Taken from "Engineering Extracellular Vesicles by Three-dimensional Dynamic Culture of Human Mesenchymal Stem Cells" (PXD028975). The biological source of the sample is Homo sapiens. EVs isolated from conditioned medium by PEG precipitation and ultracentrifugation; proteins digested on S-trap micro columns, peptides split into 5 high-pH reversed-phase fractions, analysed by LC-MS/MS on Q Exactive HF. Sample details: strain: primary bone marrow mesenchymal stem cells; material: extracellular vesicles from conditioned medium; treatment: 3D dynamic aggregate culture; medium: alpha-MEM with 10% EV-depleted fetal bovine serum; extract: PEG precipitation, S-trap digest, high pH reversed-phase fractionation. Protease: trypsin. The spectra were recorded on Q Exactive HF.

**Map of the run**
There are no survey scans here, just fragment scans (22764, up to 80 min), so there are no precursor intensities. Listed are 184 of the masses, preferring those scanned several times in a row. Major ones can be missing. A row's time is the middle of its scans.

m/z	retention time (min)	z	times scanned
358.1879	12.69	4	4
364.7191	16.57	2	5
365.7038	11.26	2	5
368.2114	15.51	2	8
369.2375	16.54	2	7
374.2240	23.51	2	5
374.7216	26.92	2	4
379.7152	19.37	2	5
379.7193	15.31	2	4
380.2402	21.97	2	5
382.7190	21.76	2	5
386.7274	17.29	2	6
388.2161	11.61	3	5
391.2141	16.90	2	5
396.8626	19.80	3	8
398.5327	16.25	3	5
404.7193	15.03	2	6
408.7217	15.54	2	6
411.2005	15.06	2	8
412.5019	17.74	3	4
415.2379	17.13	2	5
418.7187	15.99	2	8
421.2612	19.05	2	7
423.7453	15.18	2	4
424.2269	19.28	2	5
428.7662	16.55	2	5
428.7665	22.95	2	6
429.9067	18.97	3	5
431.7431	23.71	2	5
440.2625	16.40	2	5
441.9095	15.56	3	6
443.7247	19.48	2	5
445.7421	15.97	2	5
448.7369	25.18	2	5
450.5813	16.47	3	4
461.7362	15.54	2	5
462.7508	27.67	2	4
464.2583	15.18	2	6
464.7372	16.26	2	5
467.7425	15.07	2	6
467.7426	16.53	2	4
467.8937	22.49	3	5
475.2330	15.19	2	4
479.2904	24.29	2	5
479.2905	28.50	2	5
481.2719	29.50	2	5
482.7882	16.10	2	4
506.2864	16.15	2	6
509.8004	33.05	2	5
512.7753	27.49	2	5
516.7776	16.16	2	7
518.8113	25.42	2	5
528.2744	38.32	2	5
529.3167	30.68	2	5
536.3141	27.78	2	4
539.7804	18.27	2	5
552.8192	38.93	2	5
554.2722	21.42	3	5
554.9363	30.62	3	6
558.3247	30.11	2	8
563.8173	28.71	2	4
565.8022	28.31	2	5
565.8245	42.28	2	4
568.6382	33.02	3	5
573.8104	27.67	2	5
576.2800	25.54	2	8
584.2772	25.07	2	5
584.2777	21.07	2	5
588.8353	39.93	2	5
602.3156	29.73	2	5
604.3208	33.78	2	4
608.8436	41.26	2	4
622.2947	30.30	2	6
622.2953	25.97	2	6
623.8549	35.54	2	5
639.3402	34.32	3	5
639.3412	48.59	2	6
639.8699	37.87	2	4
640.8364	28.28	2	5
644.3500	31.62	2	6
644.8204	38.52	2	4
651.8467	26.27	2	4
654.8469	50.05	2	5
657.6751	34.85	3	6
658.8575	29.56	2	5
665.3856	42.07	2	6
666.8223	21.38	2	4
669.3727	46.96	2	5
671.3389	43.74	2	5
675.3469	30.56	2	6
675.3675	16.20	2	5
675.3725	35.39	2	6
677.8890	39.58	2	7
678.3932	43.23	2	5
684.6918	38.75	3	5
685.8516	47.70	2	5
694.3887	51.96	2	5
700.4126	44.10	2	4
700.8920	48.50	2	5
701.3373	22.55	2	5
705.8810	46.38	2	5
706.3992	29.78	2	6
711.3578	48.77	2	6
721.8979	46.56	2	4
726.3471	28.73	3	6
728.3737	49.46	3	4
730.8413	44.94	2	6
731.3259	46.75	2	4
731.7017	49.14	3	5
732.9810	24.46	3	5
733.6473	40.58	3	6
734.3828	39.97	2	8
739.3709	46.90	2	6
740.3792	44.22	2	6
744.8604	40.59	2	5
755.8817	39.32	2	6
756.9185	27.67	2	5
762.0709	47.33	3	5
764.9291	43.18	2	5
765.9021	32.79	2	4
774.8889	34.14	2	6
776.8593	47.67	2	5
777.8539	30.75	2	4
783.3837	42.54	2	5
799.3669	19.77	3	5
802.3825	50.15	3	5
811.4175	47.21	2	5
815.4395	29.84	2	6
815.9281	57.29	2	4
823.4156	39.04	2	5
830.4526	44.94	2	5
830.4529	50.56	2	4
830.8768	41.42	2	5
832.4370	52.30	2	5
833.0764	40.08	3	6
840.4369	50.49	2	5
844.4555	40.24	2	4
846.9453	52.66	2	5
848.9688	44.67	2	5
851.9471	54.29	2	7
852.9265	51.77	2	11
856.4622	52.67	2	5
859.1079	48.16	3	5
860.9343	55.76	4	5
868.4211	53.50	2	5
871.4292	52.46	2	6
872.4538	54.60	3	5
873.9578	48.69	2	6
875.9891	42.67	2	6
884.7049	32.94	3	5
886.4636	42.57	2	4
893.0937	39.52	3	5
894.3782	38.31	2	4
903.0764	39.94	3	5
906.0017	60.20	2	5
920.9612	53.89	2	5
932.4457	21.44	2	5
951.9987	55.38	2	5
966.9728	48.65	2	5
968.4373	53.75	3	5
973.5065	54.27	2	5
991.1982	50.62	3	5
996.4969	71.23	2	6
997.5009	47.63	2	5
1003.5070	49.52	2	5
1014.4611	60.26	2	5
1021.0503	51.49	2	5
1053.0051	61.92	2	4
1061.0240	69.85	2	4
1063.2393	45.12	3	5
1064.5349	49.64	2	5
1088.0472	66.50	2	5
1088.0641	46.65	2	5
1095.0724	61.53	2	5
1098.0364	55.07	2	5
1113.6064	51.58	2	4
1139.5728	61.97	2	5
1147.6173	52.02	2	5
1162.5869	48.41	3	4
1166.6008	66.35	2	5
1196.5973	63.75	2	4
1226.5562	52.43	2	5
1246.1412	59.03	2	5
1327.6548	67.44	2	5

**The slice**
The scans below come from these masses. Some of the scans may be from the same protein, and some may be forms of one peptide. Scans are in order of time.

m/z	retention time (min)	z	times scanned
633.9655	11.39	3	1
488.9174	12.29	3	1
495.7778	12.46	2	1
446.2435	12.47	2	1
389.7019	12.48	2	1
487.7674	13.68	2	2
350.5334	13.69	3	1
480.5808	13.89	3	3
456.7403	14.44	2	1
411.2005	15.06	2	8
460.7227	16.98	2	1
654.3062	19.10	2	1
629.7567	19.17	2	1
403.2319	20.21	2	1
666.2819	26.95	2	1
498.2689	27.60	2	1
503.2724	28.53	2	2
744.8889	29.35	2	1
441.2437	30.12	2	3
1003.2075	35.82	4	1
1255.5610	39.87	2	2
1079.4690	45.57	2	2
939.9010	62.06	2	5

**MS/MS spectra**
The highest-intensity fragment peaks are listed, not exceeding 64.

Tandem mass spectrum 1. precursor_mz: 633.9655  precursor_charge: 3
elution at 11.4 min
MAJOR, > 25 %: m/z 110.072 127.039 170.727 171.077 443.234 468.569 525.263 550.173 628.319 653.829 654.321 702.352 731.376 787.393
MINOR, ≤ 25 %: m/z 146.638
Proposed peptide: DQPALAQEESEERGGQR 60%
From: Kinase non-catalytic C-lobe domain-containing protein 1 (KNDC1, Q76NI1), if the peptide is right
Fragment annotation: {"702.352": "y_6", "525.263": "b_5"}

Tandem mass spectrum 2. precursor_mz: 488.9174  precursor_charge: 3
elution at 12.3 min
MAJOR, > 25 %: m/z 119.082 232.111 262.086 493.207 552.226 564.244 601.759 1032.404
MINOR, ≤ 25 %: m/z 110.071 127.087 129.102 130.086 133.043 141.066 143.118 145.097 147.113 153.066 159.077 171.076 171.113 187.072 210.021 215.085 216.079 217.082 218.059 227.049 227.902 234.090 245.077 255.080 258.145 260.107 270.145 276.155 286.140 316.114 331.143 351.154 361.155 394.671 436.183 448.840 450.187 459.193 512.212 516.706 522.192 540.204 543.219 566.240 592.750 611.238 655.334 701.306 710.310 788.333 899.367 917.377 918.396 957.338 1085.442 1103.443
Proposed peptide: no reliable match

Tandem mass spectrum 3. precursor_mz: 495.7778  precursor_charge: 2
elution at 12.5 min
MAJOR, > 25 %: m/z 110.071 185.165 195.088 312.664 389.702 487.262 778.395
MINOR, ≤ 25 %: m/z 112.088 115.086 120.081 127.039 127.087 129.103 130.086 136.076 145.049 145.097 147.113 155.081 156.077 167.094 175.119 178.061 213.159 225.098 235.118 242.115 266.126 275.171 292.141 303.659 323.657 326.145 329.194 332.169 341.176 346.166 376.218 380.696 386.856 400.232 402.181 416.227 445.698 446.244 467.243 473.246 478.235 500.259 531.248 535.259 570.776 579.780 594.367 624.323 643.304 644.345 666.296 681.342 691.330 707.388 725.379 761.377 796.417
Proposed peptide: VLPGHSAGPR 99%
From: Endoglin (ENG, P17813)
Fragment annotation: {"389.702": "y_8 2+", "778.395": "y_8", "185.165": "a_2", "110.071": "imm. H", "312.664": "y_6 2+", "487.262": "y_5", "681.342": "y_7", "380.696": "y_8-H2O 2+", "341.176": "y_7 2+", "329.194": "y_3", "624.323": "y_6", "155.081": "PG internal", "175.119": "y_1", "213.159": "b_2", "400.232": "y_4", "303.659": "y_6-H2O 2+", "446.244": "y_9 2+", "292.141": "PGH internal", "127.087": "PG-CO internal", "761.377": "y_8-NH3", "332.169": "y_7-H2O 2+", "225.098": "HS internal", "112.088": "imm. R-NH3"}
Likely also present: GHAYSVTGAK (2+), giving y_1 147.113, b_2 195.088, b_3 266.126, y_3 275.171, y_4 376.218, y_7 725.379, y_8 796.417

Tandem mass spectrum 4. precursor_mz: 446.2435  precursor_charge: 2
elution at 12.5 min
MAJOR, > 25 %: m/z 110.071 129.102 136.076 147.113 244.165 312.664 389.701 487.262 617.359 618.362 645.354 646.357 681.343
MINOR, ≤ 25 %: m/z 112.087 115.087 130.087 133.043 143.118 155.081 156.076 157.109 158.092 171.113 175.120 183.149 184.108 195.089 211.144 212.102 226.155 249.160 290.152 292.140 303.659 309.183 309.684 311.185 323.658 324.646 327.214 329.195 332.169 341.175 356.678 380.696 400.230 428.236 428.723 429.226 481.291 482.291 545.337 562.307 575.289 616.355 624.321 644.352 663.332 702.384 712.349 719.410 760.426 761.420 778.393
Against scan 3, this peptide measures about 99.07 Da lighter. Shared peaks include scan 3's y_4, y_5, y_6, y_6 2+, y_7, y_7 2+, y_8 and y_8 2+.
Proposed peptide: LPGHSAGPR 99%
From: Endoglin (ENG, P17813)
Fragment annotation: {"389.701": "y_8 2+", "110.071": "imm. H", "681.343": "y_7", "312.664": "y_6 2+", "487.262": "y_5", "778.393": "y_8", "380.696": "y_8-H2O 2+", "341.175": "y_7 2+", "175.120": "y_1", "624.321": "y_6", "400.230": "y_4", "303.659": "y_6-H2O 2+", "183.149": "a_2", "311.185": "y_3-H2O", "157.109": "y_1-H2O", "112.087": "imm. R-NH3", "292.140": "PGH internal", "158.092": "y_1-NH3", "332.169": "y_7-H2O 2+", "329.195": "y_3", "211.144": "b_2", "663.332": "y_7-H2O"}

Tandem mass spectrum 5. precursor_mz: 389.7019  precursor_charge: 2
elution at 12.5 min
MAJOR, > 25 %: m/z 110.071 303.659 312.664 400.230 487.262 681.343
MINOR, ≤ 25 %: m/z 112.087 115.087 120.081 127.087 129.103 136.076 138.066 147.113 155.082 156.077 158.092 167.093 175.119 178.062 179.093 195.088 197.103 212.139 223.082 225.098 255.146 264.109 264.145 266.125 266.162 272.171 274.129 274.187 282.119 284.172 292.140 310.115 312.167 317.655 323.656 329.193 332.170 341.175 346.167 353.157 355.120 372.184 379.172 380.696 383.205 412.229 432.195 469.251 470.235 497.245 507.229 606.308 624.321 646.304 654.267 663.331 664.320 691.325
Relative to scan 4, this peptide measures about 113.08 Da lighter. The peaks in common include scan 4's y_1, y_3, y_4, y_5, y_6, y_6 2+, y_7 and y_7 2+.
Proposed peptide: PGHSAGPR 99%
From: Endoglin (ENG, P17813)
Fragment annotation: {"110.071": "imm. H", "487.262": "y_5", "312.664": "y_6 2+", "681.343": "y_7", "400.230": "y_4", "303.659": "y_6-H2O 2+", "341.175": "y_7 2+", "195.088": "GH internal", "624.321": "y_6", "380.696": "prec-H2O 2+", "332.170": "y_7-H2O 2+", "292.140": "b_3", "329.193": "y_3", "175.119": "y_1", "155.082": "b_2", "127.087": "a_2", "225.098": "HS internal", "312.167": "y_3-NH3", "167.093": "GH-CO internal", "469.251": "y_5-H2O", "255.146": "y_2-NH3", "663.331": "y_7-H2O", "664.320": "y_7-NH3", "470.235": "y_5-NH3", "379.172": "b_4", "112.087": "imm. R-NH3", "282.119": "GHS internal", "264.109": "GHS-H2O internal", "264.145": "a_3", "158.092": "y_1-NH3", "383.205": "y_4-NH3", "272.171": "y_2", "606.308": "y_6-H2O", "507.229": "b_6", "353.157": "GHSA internal", "197.103": "HS-CO internal", "432.195": "b_5-H2O", "274.129": "b_3-H2O"}

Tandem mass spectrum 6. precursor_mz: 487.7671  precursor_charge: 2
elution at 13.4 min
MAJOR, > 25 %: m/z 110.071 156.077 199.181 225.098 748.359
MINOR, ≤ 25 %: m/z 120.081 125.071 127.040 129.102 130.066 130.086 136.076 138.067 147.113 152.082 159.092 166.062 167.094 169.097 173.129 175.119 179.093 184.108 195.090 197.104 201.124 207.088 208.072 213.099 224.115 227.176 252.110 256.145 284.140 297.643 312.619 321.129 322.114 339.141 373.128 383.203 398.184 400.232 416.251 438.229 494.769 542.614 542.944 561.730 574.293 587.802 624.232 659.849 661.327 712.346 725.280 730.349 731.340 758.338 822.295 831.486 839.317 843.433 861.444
Proposed peptide: ILSSSSPQR 99%
From: Endoglin (ENG, P17813)
Fragment annotation: {"748.359": "y_7", "199.181": "a_2", "861.444": "y_8", "661.327": "y_6", "227.176": "b_2", "574.293": "y_5", "175.119": "y_1", "383.203": "y_3-NH3", "400.232": "y_3", "730.349": "y_7-H2O", "843.433": "y_8-H2O"}

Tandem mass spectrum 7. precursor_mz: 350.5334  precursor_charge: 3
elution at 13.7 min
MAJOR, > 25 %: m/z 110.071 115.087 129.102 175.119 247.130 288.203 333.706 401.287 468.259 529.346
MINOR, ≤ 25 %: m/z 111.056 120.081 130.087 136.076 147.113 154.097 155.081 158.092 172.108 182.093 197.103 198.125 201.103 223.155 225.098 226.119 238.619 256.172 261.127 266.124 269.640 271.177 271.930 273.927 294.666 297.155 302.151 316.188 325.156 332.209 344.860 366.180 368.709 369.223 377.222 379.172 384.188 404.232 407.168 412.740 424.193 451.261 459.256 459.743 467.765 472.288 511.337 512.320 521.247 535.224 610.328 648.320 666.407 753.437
Proposed peptide: PQASHQLLR 99%
From: Uroporphyrinogen decarboxylase (UROD, P06132)
Fragment annotation: {"110.071": "imm. H", "175.119": "y_1", "529.346": "y_4", "401.287": "y_3", "468.259": "y_8-NH3 2+", "288.203": "y_2", "333.706": "y_5 2+", "467.765": "y_8-H2O 2+", "753.437": "y_6", "512.320": "y_4-NH3", "377.222": "y_6 2+", "226.119": "b_2", "412.740": "y_7 2+", "666.407": "y_5", "158.092": "y_1-NH3", "271.177": "y_2-NH3", "325.156": "b_6 2+", "225.098": "SH internal", "198.125": "a_2", "197.103": "SH-CO internal", "511.337": "y_4-H2O", "266.124": "HQ internal", "384.188": "b_4", "368.709": "y_6-NH3 2+", "521.247": "b_5", "344.860": "prec-NH3 3+", "297.155": "b_3", "366.180": "b_4-H2O", "424.193": "QASH internal", "404.232": "y_7-NH3 2+", "261.127": "b_5 2+"}

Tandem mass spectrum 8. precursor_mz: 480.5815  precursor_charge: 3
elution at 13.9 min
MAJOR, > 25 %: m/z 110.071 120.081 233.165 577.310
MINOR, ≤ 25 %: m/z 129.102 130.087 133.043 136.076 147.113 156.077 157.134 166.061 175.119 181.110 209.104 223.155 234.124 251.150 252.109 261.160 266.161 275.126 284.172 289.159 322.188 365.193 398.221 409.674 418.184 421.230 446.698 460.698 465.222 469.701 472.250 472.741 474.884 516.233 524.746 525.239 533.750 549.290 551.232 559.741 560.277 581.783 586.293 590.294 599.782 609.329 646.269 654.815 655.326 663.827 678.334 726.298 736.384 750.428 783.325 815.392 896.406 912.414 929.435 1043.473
Proposed peptide: LFIHNHEQHHK 99%
From: Procollagen-lysine,2-oxoglutarate 5-dioxygenase 1 (PLOD1, Q02809)
Fragment annotation: {"110.071": "imm. H", "120.081": "imm. F", "233.165": "a_2", "533.750": "y_8 2+", "590.294": "y_9 2+", "129.102": "y_1-H2O", "663.827": "y_10 2+", "284.172": "y_2", "251.150": "IH internal", "929.435": "y_7", "261.160": "b_2", "815.392": "y_6", "147.113": "y_1", "266.161": "y_2-H2O", "252.109": "HN internal", "130.087": "y_1-NH3", "525.239": "y_8-NH3 2+", "524.746": "y_8-H2O 2+", "398.221": "FIH internal", "581.783": "y_9-NH3 2+", "678.334": "y_5", "465.222": "y_7 2+", "654.815": "y_10-H2O 2+", "365.193": "IHN internal", "912.414": "y_7-NH3", "421.230": "y_3", "223.155": "IH-CO internal", "275.126": "HH internal", "549.290": "y_4"}

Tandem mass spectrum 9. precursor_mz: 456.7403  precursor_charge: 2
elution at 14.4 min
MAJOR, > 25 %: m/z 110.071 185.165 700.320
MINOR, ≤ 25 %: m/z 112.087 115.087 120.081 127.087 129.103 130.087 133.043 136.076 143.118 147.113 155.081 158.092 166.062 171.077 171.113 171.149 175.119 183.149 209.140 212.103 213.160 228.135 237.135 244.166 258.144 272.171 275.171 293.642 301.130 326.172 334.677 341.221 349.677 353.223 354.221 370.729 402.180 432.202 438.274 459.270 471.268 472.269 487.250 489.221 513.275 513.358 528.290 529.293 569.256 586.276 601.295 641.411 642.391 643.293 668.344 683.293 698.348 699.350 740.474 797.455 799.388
Proposed peptide: LVGGPGPC(+57.02)R 99%
From: Scavenger receptor cysteine-rich domain-containing group B protein (SSC4D, Q8WTU2)
Fragment annotation: {"700.320": "y_7", "185.165": "a_2", "175.119": "y_1", "213.160": "b_2", "586.276": "y_5", "293.642": "y_5 2+", "799.388": "y_8", "212.103": "GGP internal", "489.221": "y_4", "155.081": "GP internal", "643.293": "y_6", "569.256": "y_5-NH3", "127.087": "GP-CO internal", "133.043": "imm. C(cam)", "683.293": "y_7-NH3", "158.092": "y_1-NH3", "112.087": "imm. R-NH3", "432.202": "y_3"}

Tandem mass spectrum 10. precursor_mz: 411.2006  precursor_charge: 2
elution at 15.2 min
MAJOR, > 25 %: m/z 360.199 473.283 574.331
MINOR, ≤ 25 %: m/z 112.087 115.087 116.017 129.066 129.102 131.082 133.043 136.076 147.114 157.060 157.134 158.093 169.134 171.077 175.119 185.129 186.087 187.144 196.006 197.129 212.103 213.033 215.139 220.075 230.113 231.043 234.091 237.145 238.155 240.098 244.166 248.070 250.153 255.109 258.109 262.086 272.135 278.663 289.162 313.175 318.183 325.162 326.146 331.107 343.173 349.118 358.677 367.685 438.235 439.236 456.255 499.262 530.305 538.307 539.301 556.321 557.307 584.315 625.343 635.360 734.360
Proposed peptide: SC(+57.02)TAIGGR 50%; else SC(+57.02)TIAGGR 40%
Two adjacent residues could be the other way round.
From: Beta-defensin 112 (DEFB112, Q30KQ8), if the peptide is right
Fragment annotation under the best match: {"574.331": "y_6", "473.283": "y_5", "175.119": "y_1", "248.070": "b_2", "220.075": "a_2", "272.135": "y_3-NH3", "289.162": "y_3", "133.043": "imm. C(cam)", "557.307": "y_6-NH3", "331.107": "b_3-H2O", "157.134": "AI-CO internal", "158.093": "y_1-NH3", "734.360": "y_7", "237.145": "y_5 2+", "556.321": "y_6-H2O", "349.118": "b_3", "234.091": "C(+57.02)T-CO internal", "456.255": "y_5-NH3", "262.086": "C(+57.02)T internal", "278.663": "y_6-H2O 2+", "112.087": "imm. R-NH3", "185.129": "AI internal", "358.677": "y_7-H2O 2+", "367.685": "y_7 2+"}

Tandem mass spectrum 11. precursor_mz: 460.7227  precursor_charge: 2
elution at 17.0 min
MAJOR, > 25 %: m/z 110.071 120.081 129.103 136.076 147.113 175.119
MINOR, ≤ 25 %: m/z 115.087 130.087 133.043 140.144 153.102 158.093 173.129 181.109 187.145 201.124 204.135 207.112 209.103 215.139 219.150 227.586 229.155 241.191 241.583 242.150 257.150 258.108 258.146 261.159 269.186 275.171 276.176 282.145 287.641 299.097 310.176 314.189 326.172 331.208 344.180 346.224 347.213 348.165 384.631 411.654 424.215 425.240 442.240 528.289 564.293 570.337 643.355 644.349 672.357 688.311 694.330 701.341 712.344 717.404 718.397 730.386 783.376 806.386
Proposed peptide: HATYSWR 75%
From: Semaphorin-7A (SEMA7A, O75326), if the peptide is right
Fragment annotation: {"110.071": "imm. H", "136.076": "imm. Y", "175.119": "y_1", "783.376": "y_6", "712.344": "y_5", "209.103": "b_2", "158.093": "y_1-NH3", "181.109": "a_2", "348.165": "y_5-NH3 2+", "694.330": "y_5-H2O"}

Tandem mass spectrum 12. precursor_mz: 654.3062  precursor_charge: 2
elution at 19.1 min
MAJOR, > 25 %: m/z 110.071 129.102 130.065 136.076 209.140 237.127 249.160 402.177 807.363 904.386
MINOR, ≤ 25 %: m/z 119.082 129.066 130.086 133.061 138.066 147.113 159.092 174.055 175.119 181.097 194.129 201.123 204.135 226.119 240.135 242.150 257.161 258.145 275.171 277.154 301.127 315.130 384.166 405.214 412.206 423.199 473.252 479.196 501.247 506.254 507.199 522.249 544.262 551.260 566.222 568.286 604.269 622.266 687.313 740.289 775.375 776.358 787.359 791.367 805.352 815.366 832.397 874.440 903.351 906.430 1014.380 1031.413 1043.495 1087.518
Proposed peptide: TYHVGEQW(+31.99)QK 90%
From: Fibronectin (FN1, P02751)
Fragment annotation: {"110.071": "imm. H", "136.076": "imm. Y", "402.177": "b_3", "807.363": "y_6", "237.127": "a_2", "129.102": "y_1-H2O", "906.430": "y_7", "147.113": "y_1", "522.249": "y_8 2+", "258.145": "y_2-NH3", "130.086": "y_1-NH3", "501.247": "b_4", "815.366": "b_7", "687.313": "b_6", "275.171": "y_2", "384.166": "b_3-H2O", "1043.495": "y_8", "257.161": "y_2-H2O", "159.092": "imm. W", "604.269": "y_4-NH3", "423.199": "HVGE internal", "315.130": "GEQ internal", "473.252": "a_4"}

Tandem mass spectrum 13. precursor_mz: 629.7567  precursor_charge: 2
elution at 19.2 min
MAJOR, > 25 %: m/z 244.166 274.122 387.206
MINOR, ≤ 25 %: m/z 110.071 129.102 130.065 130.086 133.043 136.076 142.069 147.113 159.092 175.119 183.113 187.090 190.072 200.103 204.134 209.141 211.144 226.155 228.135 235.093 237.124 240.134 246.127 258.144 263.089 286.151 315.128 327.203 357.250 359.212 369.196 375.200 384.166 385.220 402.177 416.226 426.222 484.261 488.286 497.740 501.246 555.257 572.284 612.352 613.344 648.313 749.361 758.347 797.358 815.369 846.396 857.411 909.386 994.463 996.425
Proposed peptide: MMSC(+57.02)TC(+57.02)LGNGK 90%
From: Fibronectin (FN1, P02751)
Fragment annotation: {"129.102": "y_1-H2O", "147.113": "y_1", "235.093": "a_2", "996.425": "y_9", "130.086": "y_1-NH3", "375.200": "y_4", "749.361": "y_7", "133.043": "imm. C(cam)", "488.286": "y_5", "648.313": "y_6", "263.089": "b_2", "909.386": "y_8", "204.134": "y_2"}

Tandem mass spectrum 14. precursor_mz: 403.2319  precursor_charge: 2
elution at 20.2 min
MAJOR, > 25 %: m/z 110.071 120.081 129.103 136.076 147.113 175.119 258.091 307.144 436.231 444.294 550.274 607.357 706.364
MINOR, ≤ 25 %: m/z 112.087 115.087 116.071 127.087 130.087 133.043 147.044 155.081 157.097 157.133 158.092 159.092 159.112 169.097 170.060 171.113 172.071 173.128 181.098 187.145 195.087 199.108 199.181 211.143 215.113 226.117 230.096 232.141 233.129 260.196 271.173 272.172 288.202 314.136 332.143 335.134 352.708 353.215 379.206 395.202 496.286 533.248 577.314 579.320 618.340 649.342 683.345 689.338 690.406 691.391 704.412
Proposed peptide: TPYGVLR 98%
From: Coagulation factor XIII A chain (F13A1, P00488)
Fragment annotation: {"136.076": "imm. Y", "607.357": "y_5", "175.119": "y_1", "444.294": "y_4", "171.113": "a_2", "352.708": "y_6 2+", "158.092": "y_1-NH3", "704.412": "y_6", "199.108": "b_2", "181.098": "b_2-H2O", "112.087": "imm. R-NH3", "271.173": "y_2-NH3", "288.202": "y_2"}

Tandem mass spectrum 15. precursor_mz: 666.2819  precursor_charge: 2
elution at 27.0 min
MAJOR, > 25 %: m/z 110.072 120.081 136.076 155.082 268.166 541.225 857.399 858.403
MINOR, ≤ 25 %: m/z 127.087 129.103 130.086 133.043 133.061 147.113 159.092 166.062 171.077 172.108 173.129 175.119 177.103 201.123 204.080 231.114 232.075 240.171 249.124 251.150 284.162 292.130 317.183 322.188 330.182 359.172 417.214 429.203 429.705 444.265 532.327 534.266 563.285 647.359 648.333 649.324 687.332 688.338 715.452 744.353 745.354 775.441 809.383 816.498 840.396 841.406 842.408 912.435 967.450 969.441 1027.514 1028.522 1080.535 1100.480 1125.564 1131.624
Proposed peptide: C(+57.02)AMGSYQPDFR 99%
From: Signal peptide, CUB and EGF-like domain-containing protein 3 (SCUBE3, Q8IX30)
Fragment annotation: {"136.076": "imm. Y", "120.081": "imm. F", "175.119": "y_1", "322.188": "y_2", "204.080": "a_2", "969.441": "y_8", "232.075": "b_2", "1100.480": "y_9", "133.043": "a_1", "534.266": "y_4"}

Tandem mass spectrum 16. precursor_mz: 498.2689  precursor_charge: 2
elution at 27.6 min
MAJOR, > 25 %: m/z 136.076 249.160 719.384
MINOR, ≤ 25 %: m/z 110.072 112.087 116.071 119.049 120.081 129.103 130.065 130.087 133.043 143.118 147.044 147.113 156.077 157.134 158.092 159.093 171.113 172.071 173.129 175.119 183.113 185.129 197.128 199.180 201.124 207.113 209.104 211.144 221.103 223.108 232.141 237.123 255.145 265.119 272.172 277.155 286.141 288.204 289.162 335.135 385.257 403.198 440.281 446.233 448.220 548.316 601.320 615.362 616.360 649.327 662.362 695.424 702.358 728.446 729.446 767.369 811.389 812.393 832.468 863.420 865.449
Proposed peptide: YLGNYIPR 99%
From: Procollagen-lysine,2-oxoglutarate 5-dioxygenase 1 (PLOD1, Q02809)
Fragment annotation: {"136.076": "imm. Y", "719.384": "y_6", "249.160": "a_2", "272.172": "y_2", "175.119": "y_1", "255.145": "y_2-NH3", "832.468": "y_7", "335.135": "GNY internal", "548.316": "y_4", "662.362": "y_5", "385.257": "y_3", "158.092": "y_1-NH3", "277.155": "b_2", "702.358": "y_6-NH3", "211.144": "IP internal", "112.087": "imm. R-NH3", "172.071": "GN internal", "143.118": "LG-CO internal", "171.113": "LG internal", "448.220": "b_4"}

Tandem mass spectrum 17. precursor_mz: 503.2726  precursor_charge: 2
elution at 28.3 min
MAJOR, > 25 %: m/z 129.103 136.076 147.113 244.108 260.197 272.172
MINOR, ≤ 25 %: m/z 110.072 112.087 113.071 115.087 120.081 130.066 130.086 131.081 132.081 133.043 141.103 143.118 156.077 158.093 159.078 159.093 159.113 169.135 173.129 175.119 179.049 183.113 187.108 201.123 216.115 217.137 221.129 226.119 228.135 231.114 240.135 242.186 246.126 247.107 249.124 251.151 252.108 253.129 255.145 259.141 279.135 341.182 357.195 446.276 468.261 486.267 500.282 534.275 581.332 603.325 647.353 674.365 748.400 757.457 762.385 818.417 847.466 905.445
Proposed peptide: ASVTFLDPR 99%
From: Cartilage intermediate layer protein 1 (CILP, O75339)
Fragment annotation: {"272.172": "y_2", "120.081": "imm. F", "175.119": "y_1", "748.400": "y_6", "240.135": "b_3-H2O", "647.353": "y_5", "255.145": "y_2-NH3", "159.078": "b_2", "131.081": "a_2", "158.093": "y_1-NH3", "500.282": "y_4", "847.466": "y_7", "112.087": "imm. R-NH3", "341.182": "b_4-H2O"}

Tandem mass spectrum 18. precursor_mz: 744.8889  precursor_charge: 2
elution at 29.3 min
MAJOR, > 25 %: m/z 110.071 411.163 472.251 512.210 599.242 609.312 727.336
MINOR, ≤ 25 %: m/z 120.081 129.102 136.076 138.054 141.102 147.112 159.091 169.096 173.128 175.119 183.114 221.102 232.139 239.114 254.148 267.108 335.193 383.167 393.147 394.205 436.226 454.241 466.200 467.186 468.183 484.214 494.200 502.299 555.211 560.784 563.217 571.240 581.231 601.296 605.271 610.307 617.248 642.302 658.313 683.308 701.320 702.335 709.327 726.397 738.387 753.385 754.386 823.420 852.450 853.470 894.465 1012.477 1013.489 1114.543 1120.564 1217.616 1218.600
Proposed peptide: VTAPPEAEYSGLVR 90%
From: Integrin alpha-5 (ITGA5, P08648)
Fragment annotation: {"609.312": "y_11 2+", "1120.564": "y_10", "175.119": "y_1", "136.076": "imm. Y", "560.784": "y_10 2+", "1217.616": "y_11", "894.465": "y_8", "183.114": "b_2-H2O", "254.148": "b_3-H2O", "823.420": "y_7", "173.128": "a_2"}

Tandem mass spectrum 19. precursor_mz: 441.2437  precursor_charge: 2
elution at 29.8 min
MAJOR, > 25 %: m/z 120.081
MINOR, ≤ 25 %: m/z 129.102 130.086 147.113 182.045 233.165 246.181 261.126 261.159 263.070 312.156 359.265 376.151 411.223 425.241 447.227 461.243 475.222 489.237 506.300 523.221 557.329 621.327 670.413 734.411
Proposed peptide: DM(+15.99)IFIVK 90%
From: DNA replication licensing factor MCM5 (MCM5, P33992)
Fragment annotation: {"120.081": "imm. F", "233.165": "IF-CO internal", "376.151": "b_3", "263.070": "b_2", "147.113": "y_1", "246.181": "y_2", "312.156": "b_3-CH4SO", "130.086": "y_1-NH3", "129.102": "y_1-H2O", "359.265": "y_3", "261.159": "IF internal", "523.221": "b_4", "261.126": "M(+15.99)I internal"}

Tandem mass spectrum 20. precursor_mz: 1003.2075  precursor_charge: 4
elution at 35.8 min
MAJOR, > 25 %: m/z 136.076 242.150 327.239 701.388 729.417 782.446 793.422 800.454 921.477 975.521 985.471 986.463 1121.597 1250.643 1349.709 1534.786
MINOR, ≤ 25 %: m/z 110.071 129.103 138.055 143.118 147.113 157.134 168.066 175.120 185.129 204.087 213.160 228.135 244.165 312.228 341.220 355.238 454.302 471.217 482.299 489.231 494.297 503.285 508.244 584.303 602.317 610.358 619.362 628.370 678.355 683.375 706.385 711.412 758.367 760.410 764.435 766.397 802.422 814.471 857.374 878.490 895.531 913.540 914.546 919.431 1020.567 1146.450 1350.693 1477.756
Proposed peptide: LAGIVQPNDGQC(+57.02)HVGSDNHYSASTTM(+15.99)DYPSLGLMTEK 60%
From: Integrin beta-3 (ITGB3, P05106), if the peptide is right
Fragment annotation: {"242.150": "b_3", "975.521": "y_9", "327.239": "a_4", "136.076": "imm. Y", "185.129": "b_2", "355.238": "b_4", "157.134": "a_2", "454.302": "b_5", "110.071": "imm. H", "129.103": "y_1-H2O", "678.355": "y_6", "508.244": "y_4", "147.113": "y_1"}

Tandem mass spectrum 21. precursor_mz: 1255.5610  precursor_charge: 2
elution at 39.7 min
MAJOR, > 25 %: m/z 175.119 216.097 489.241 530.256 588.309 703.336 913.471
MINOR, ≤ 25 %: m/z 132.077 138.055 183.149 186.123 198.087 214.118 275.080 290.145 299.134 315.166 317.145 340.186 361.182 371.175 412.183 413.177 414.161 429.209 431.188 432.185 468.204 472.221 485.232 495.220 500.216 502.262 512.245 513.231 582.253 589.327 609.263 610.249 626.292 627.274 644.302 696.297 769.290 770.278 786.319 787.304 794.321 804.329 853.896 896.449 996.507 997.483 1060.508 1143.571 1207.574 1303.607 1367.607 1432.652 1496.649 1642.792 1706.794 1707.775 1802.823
Proposed peptide: TNTNVNC(+57.02)PIEC(+57.02)FM(+15.99)PLDVQADR 99%
From: Fibronectin (FN1, P02751)
Fragment annotation: {"913.471": "y_8", "588.309": "y_5", "216.097": "b_2", "489.241": "y_4", "175.119": "y_1", "530.256": "b_5", "703.336": "y_6", "1642.792": "y_14-CH4SO", "361.182": "y_3", "431.188": "b_4", "1706.794": "y_14", "804.329": "b_7", "787.304": "b_7-NH3", "1060.508": "y_9", "413.177": "b_4-H2O", "1303.607": "y_11-CH4SO", "1367.607": "y_11", "513.231": "b_5-NH3", "1432.652": "y_12-CH4SO", "996.507": "y_9-CH4SO", "627.274": "b_6-NH3", "1496.649": "y_12", "290.145": "y_2", "644.302": "b_6", "275.080": "NC(+57.02) internal", "317.145": "b_3", "1143.571": "y_10-CH4SO", "1207.574": "y_10", "512.245": "b_5-H2O", "429.209": "NTNV internal", "414.161": "b_4-NH3", "502.262": "a_5", "500.216": "C(+57.02)PIE internal", "315.166": "TNV internal", "214.118": "NV internal", "853.896": "y_14 2+", "299.134": "b_3-H2O", "794.321": "PIEC(+57.02)FM(+15.99) internal", "371.175": "C(+57.02)PI internal", "340.186": "PIE internal", "626.292": "b_6-H2O", "786.319": "b_7-H2O", "198.087": "b_2-H2O", "896.449": "y_8-NH3", "186.123": "NV-CO internal", "1802.823": "y_15-CH4SO"}

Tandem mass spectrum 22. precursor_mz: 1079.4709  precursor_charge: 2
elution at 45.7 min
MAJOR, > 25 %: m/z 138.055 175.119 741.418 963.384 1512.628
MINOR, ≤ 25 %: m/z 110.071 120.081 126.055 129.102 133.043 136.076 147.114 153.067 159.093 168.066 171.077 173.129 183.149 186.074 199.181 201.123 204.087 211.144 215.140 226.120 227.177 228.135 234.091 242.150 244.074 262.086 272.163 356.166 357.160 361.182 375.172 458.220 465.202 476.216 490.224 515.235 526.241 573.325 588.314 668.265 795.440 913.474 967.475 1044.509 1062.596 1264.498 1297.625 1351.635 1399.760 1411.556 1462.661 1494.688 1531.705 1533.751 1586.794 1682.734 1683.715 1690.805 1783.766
Proposed peptide: C(+57.02)TITGLTFWDPSC(+57.02)EAEDR 99%
From: Endoglin (ENG, P17813)
Fragment annotation: {"963.384": "y_8", "1512.628": "y_12", "175.119": "y_1", "1264.498": "y_10", "262.086": "b_2", "244.074": "b_2-H2O", "1411.556": "y_11", "133.043": "a_1", "357.160": "b_3-H2O", "120.081": "imm. F", "476.216": "b_4", "159.093": "imm. W", "1682.734": "y_14", "1783.766": "y_15", "490.224": "y_4", "215.140": "TI internal", "234.091": "a_2", "375.172": "b_3", "515.235": "b_5-H2O", "272.163": "ITG internal"}

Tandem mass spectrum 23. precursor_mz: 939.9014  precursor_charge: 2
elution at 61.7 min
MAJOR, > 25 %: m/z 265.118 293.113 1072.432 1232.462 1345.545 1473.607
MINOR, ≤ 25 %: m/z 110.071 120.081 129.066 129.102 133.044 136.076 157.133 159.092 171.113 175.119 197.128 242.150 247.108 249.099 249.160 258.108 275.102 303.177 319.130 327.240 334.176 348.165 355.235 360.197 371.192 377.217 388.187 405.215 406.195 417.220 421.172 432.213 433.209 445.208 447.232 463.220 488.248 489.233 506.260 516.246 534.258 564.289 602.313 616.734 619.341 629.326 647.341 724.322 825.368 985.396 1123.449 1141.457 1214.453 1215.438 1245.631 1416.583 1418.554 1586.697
Proposed peptide: EYLGAIC(+57.02)SC(+57.02)TC(+57.02)FGGQR 99%
From: Fibronectin (FN1, P02751)
Fragment annotation: {"1232.462": "y_10", "1072.432": "y_9", "1345.545": "y_11", "265.118": "a_2", "1473.607": "y_13", "293.113": "b_2", "445.208": "b_4-H2O", "985.396": "y_8", "242.150": "LGA internal", "388.187": "b_3-H2O", "534.258": "b_5", "516.246": "b_5-H2O", "825.368": "y_7", "417.220": "y_4", "724.322": "y_6", "1416.583": "y_12", "506.260": "a_5", "136.076": "imm. Y", "360.197": "y_3", "564.289": "y_5", "175.119": "y_1", "275.102": "b_2-H2O", "171.113": "LG internal", "133.044": "imm. C(cam)", "1586.697": "y_14", "463.220": "b_4", "1215.438": "y_10-NH3", "616.734": "y_10 2+", "405.215": "YLGA internal", "334.176": "YLG internal", "619.341": "a_6", "406.195": "b_3", "647.341": "b_6", "303.177": "y_2", "1214.453": "y_10-H2O", "129.066": "GA internal", "355.235": "LGAI internal", "629.326": "b_6-H2O", "120.081": "imm. F"}

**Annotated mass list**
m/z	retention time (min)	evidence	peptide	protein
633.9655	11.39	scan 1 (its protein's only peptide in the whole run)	DQPALAQEESEERGGQR (uncertain)	KNDC1, if the peptide is right (rests on one peptide)
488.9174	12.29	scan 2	unassigned	-
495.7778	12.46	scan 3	VLPGHSAGPR	ENG
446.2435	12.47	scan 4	LPGHSAGPR	ENG
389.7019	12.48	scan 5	PGHSAGPR	ENG
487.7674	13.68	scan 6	ILSSSSPQR	ENG
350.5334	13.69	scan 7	PQASHQLLR	UROD
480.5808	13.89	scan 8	LFIHNHEQHHK	PLOD1
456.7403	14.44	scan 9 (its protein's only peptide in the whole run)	LVGGPGPC(+57.02)R	SSC4D (rests on one peptide)
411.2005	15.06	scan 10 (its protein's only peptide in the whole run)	SC(+57.02)TAIGGR (uncertain)	DEFB112, if the peptide is right (rests on one peptide)
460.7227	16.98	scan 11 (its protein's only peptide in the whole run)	HATYSWR (uncertain)	SEMA7A, if the peptide is right (rests on one peptide)
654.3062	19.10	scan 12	TYHVGEQW(+31.99)QK	FN1
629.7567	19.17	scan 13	MMSC(+57.02)TC(+57.02)LGNGK	FN1
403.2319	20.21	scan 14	TPYGVLR	F13A1
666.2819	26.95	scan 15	C(+57.02)AMGSYQPDFR	SCUBE3
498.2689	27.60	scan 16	YLGNYIPR	PLOD1
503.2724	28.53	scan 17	ASVTFLDPR	CILP
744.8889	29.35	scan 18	VTAPPEAEYSGLVR	ITGA5
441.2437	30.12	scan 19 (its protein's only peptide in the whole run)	DM(+15.99)IFIVK	MCM5 (rests on one peptide)
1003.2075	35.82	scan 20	LAGIVQPNDGQC(+57.02)HVGSDNHYSASTTM(+15.99)DYPSLGLMTEK (uncertain)	ITGB3, if the peptide is right
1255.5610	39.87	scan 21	TNTNVNC(+57.02)PIEC(+57.02)FM(+15.99)PLDVQADR	FN1
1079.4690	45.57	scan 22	C(+57.02)TITGLTFWDPSC(+57.02)EAEDR	ENG
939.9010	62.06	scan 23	EYLGAIC(+57.02)SC(+57.02)TC(+57.02)FGGQR	FN1

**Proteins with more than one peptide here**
- Scans 3, 4, 5, 6 and 22: 5 peptides of Endoglin (ENG, P17813). These scans cover residues 223-232, 382-399 and 429-437 of its 658 residues.
- Scans 8 and 16: 2 peptides of Procollagen-lysine,2-oxoglutarate 5-dioxygenase 1 (PLOD1, Q02809). These scans cover residues 252-259 and 320-330 of its 727 residues.
- Scans 12, 13, 21 and 23: 4 peptides of Fibronectin (FN1, P02751). These scans cover residues 2364-2374, 2392-2417 and 2452-2472 of its 2477 residues.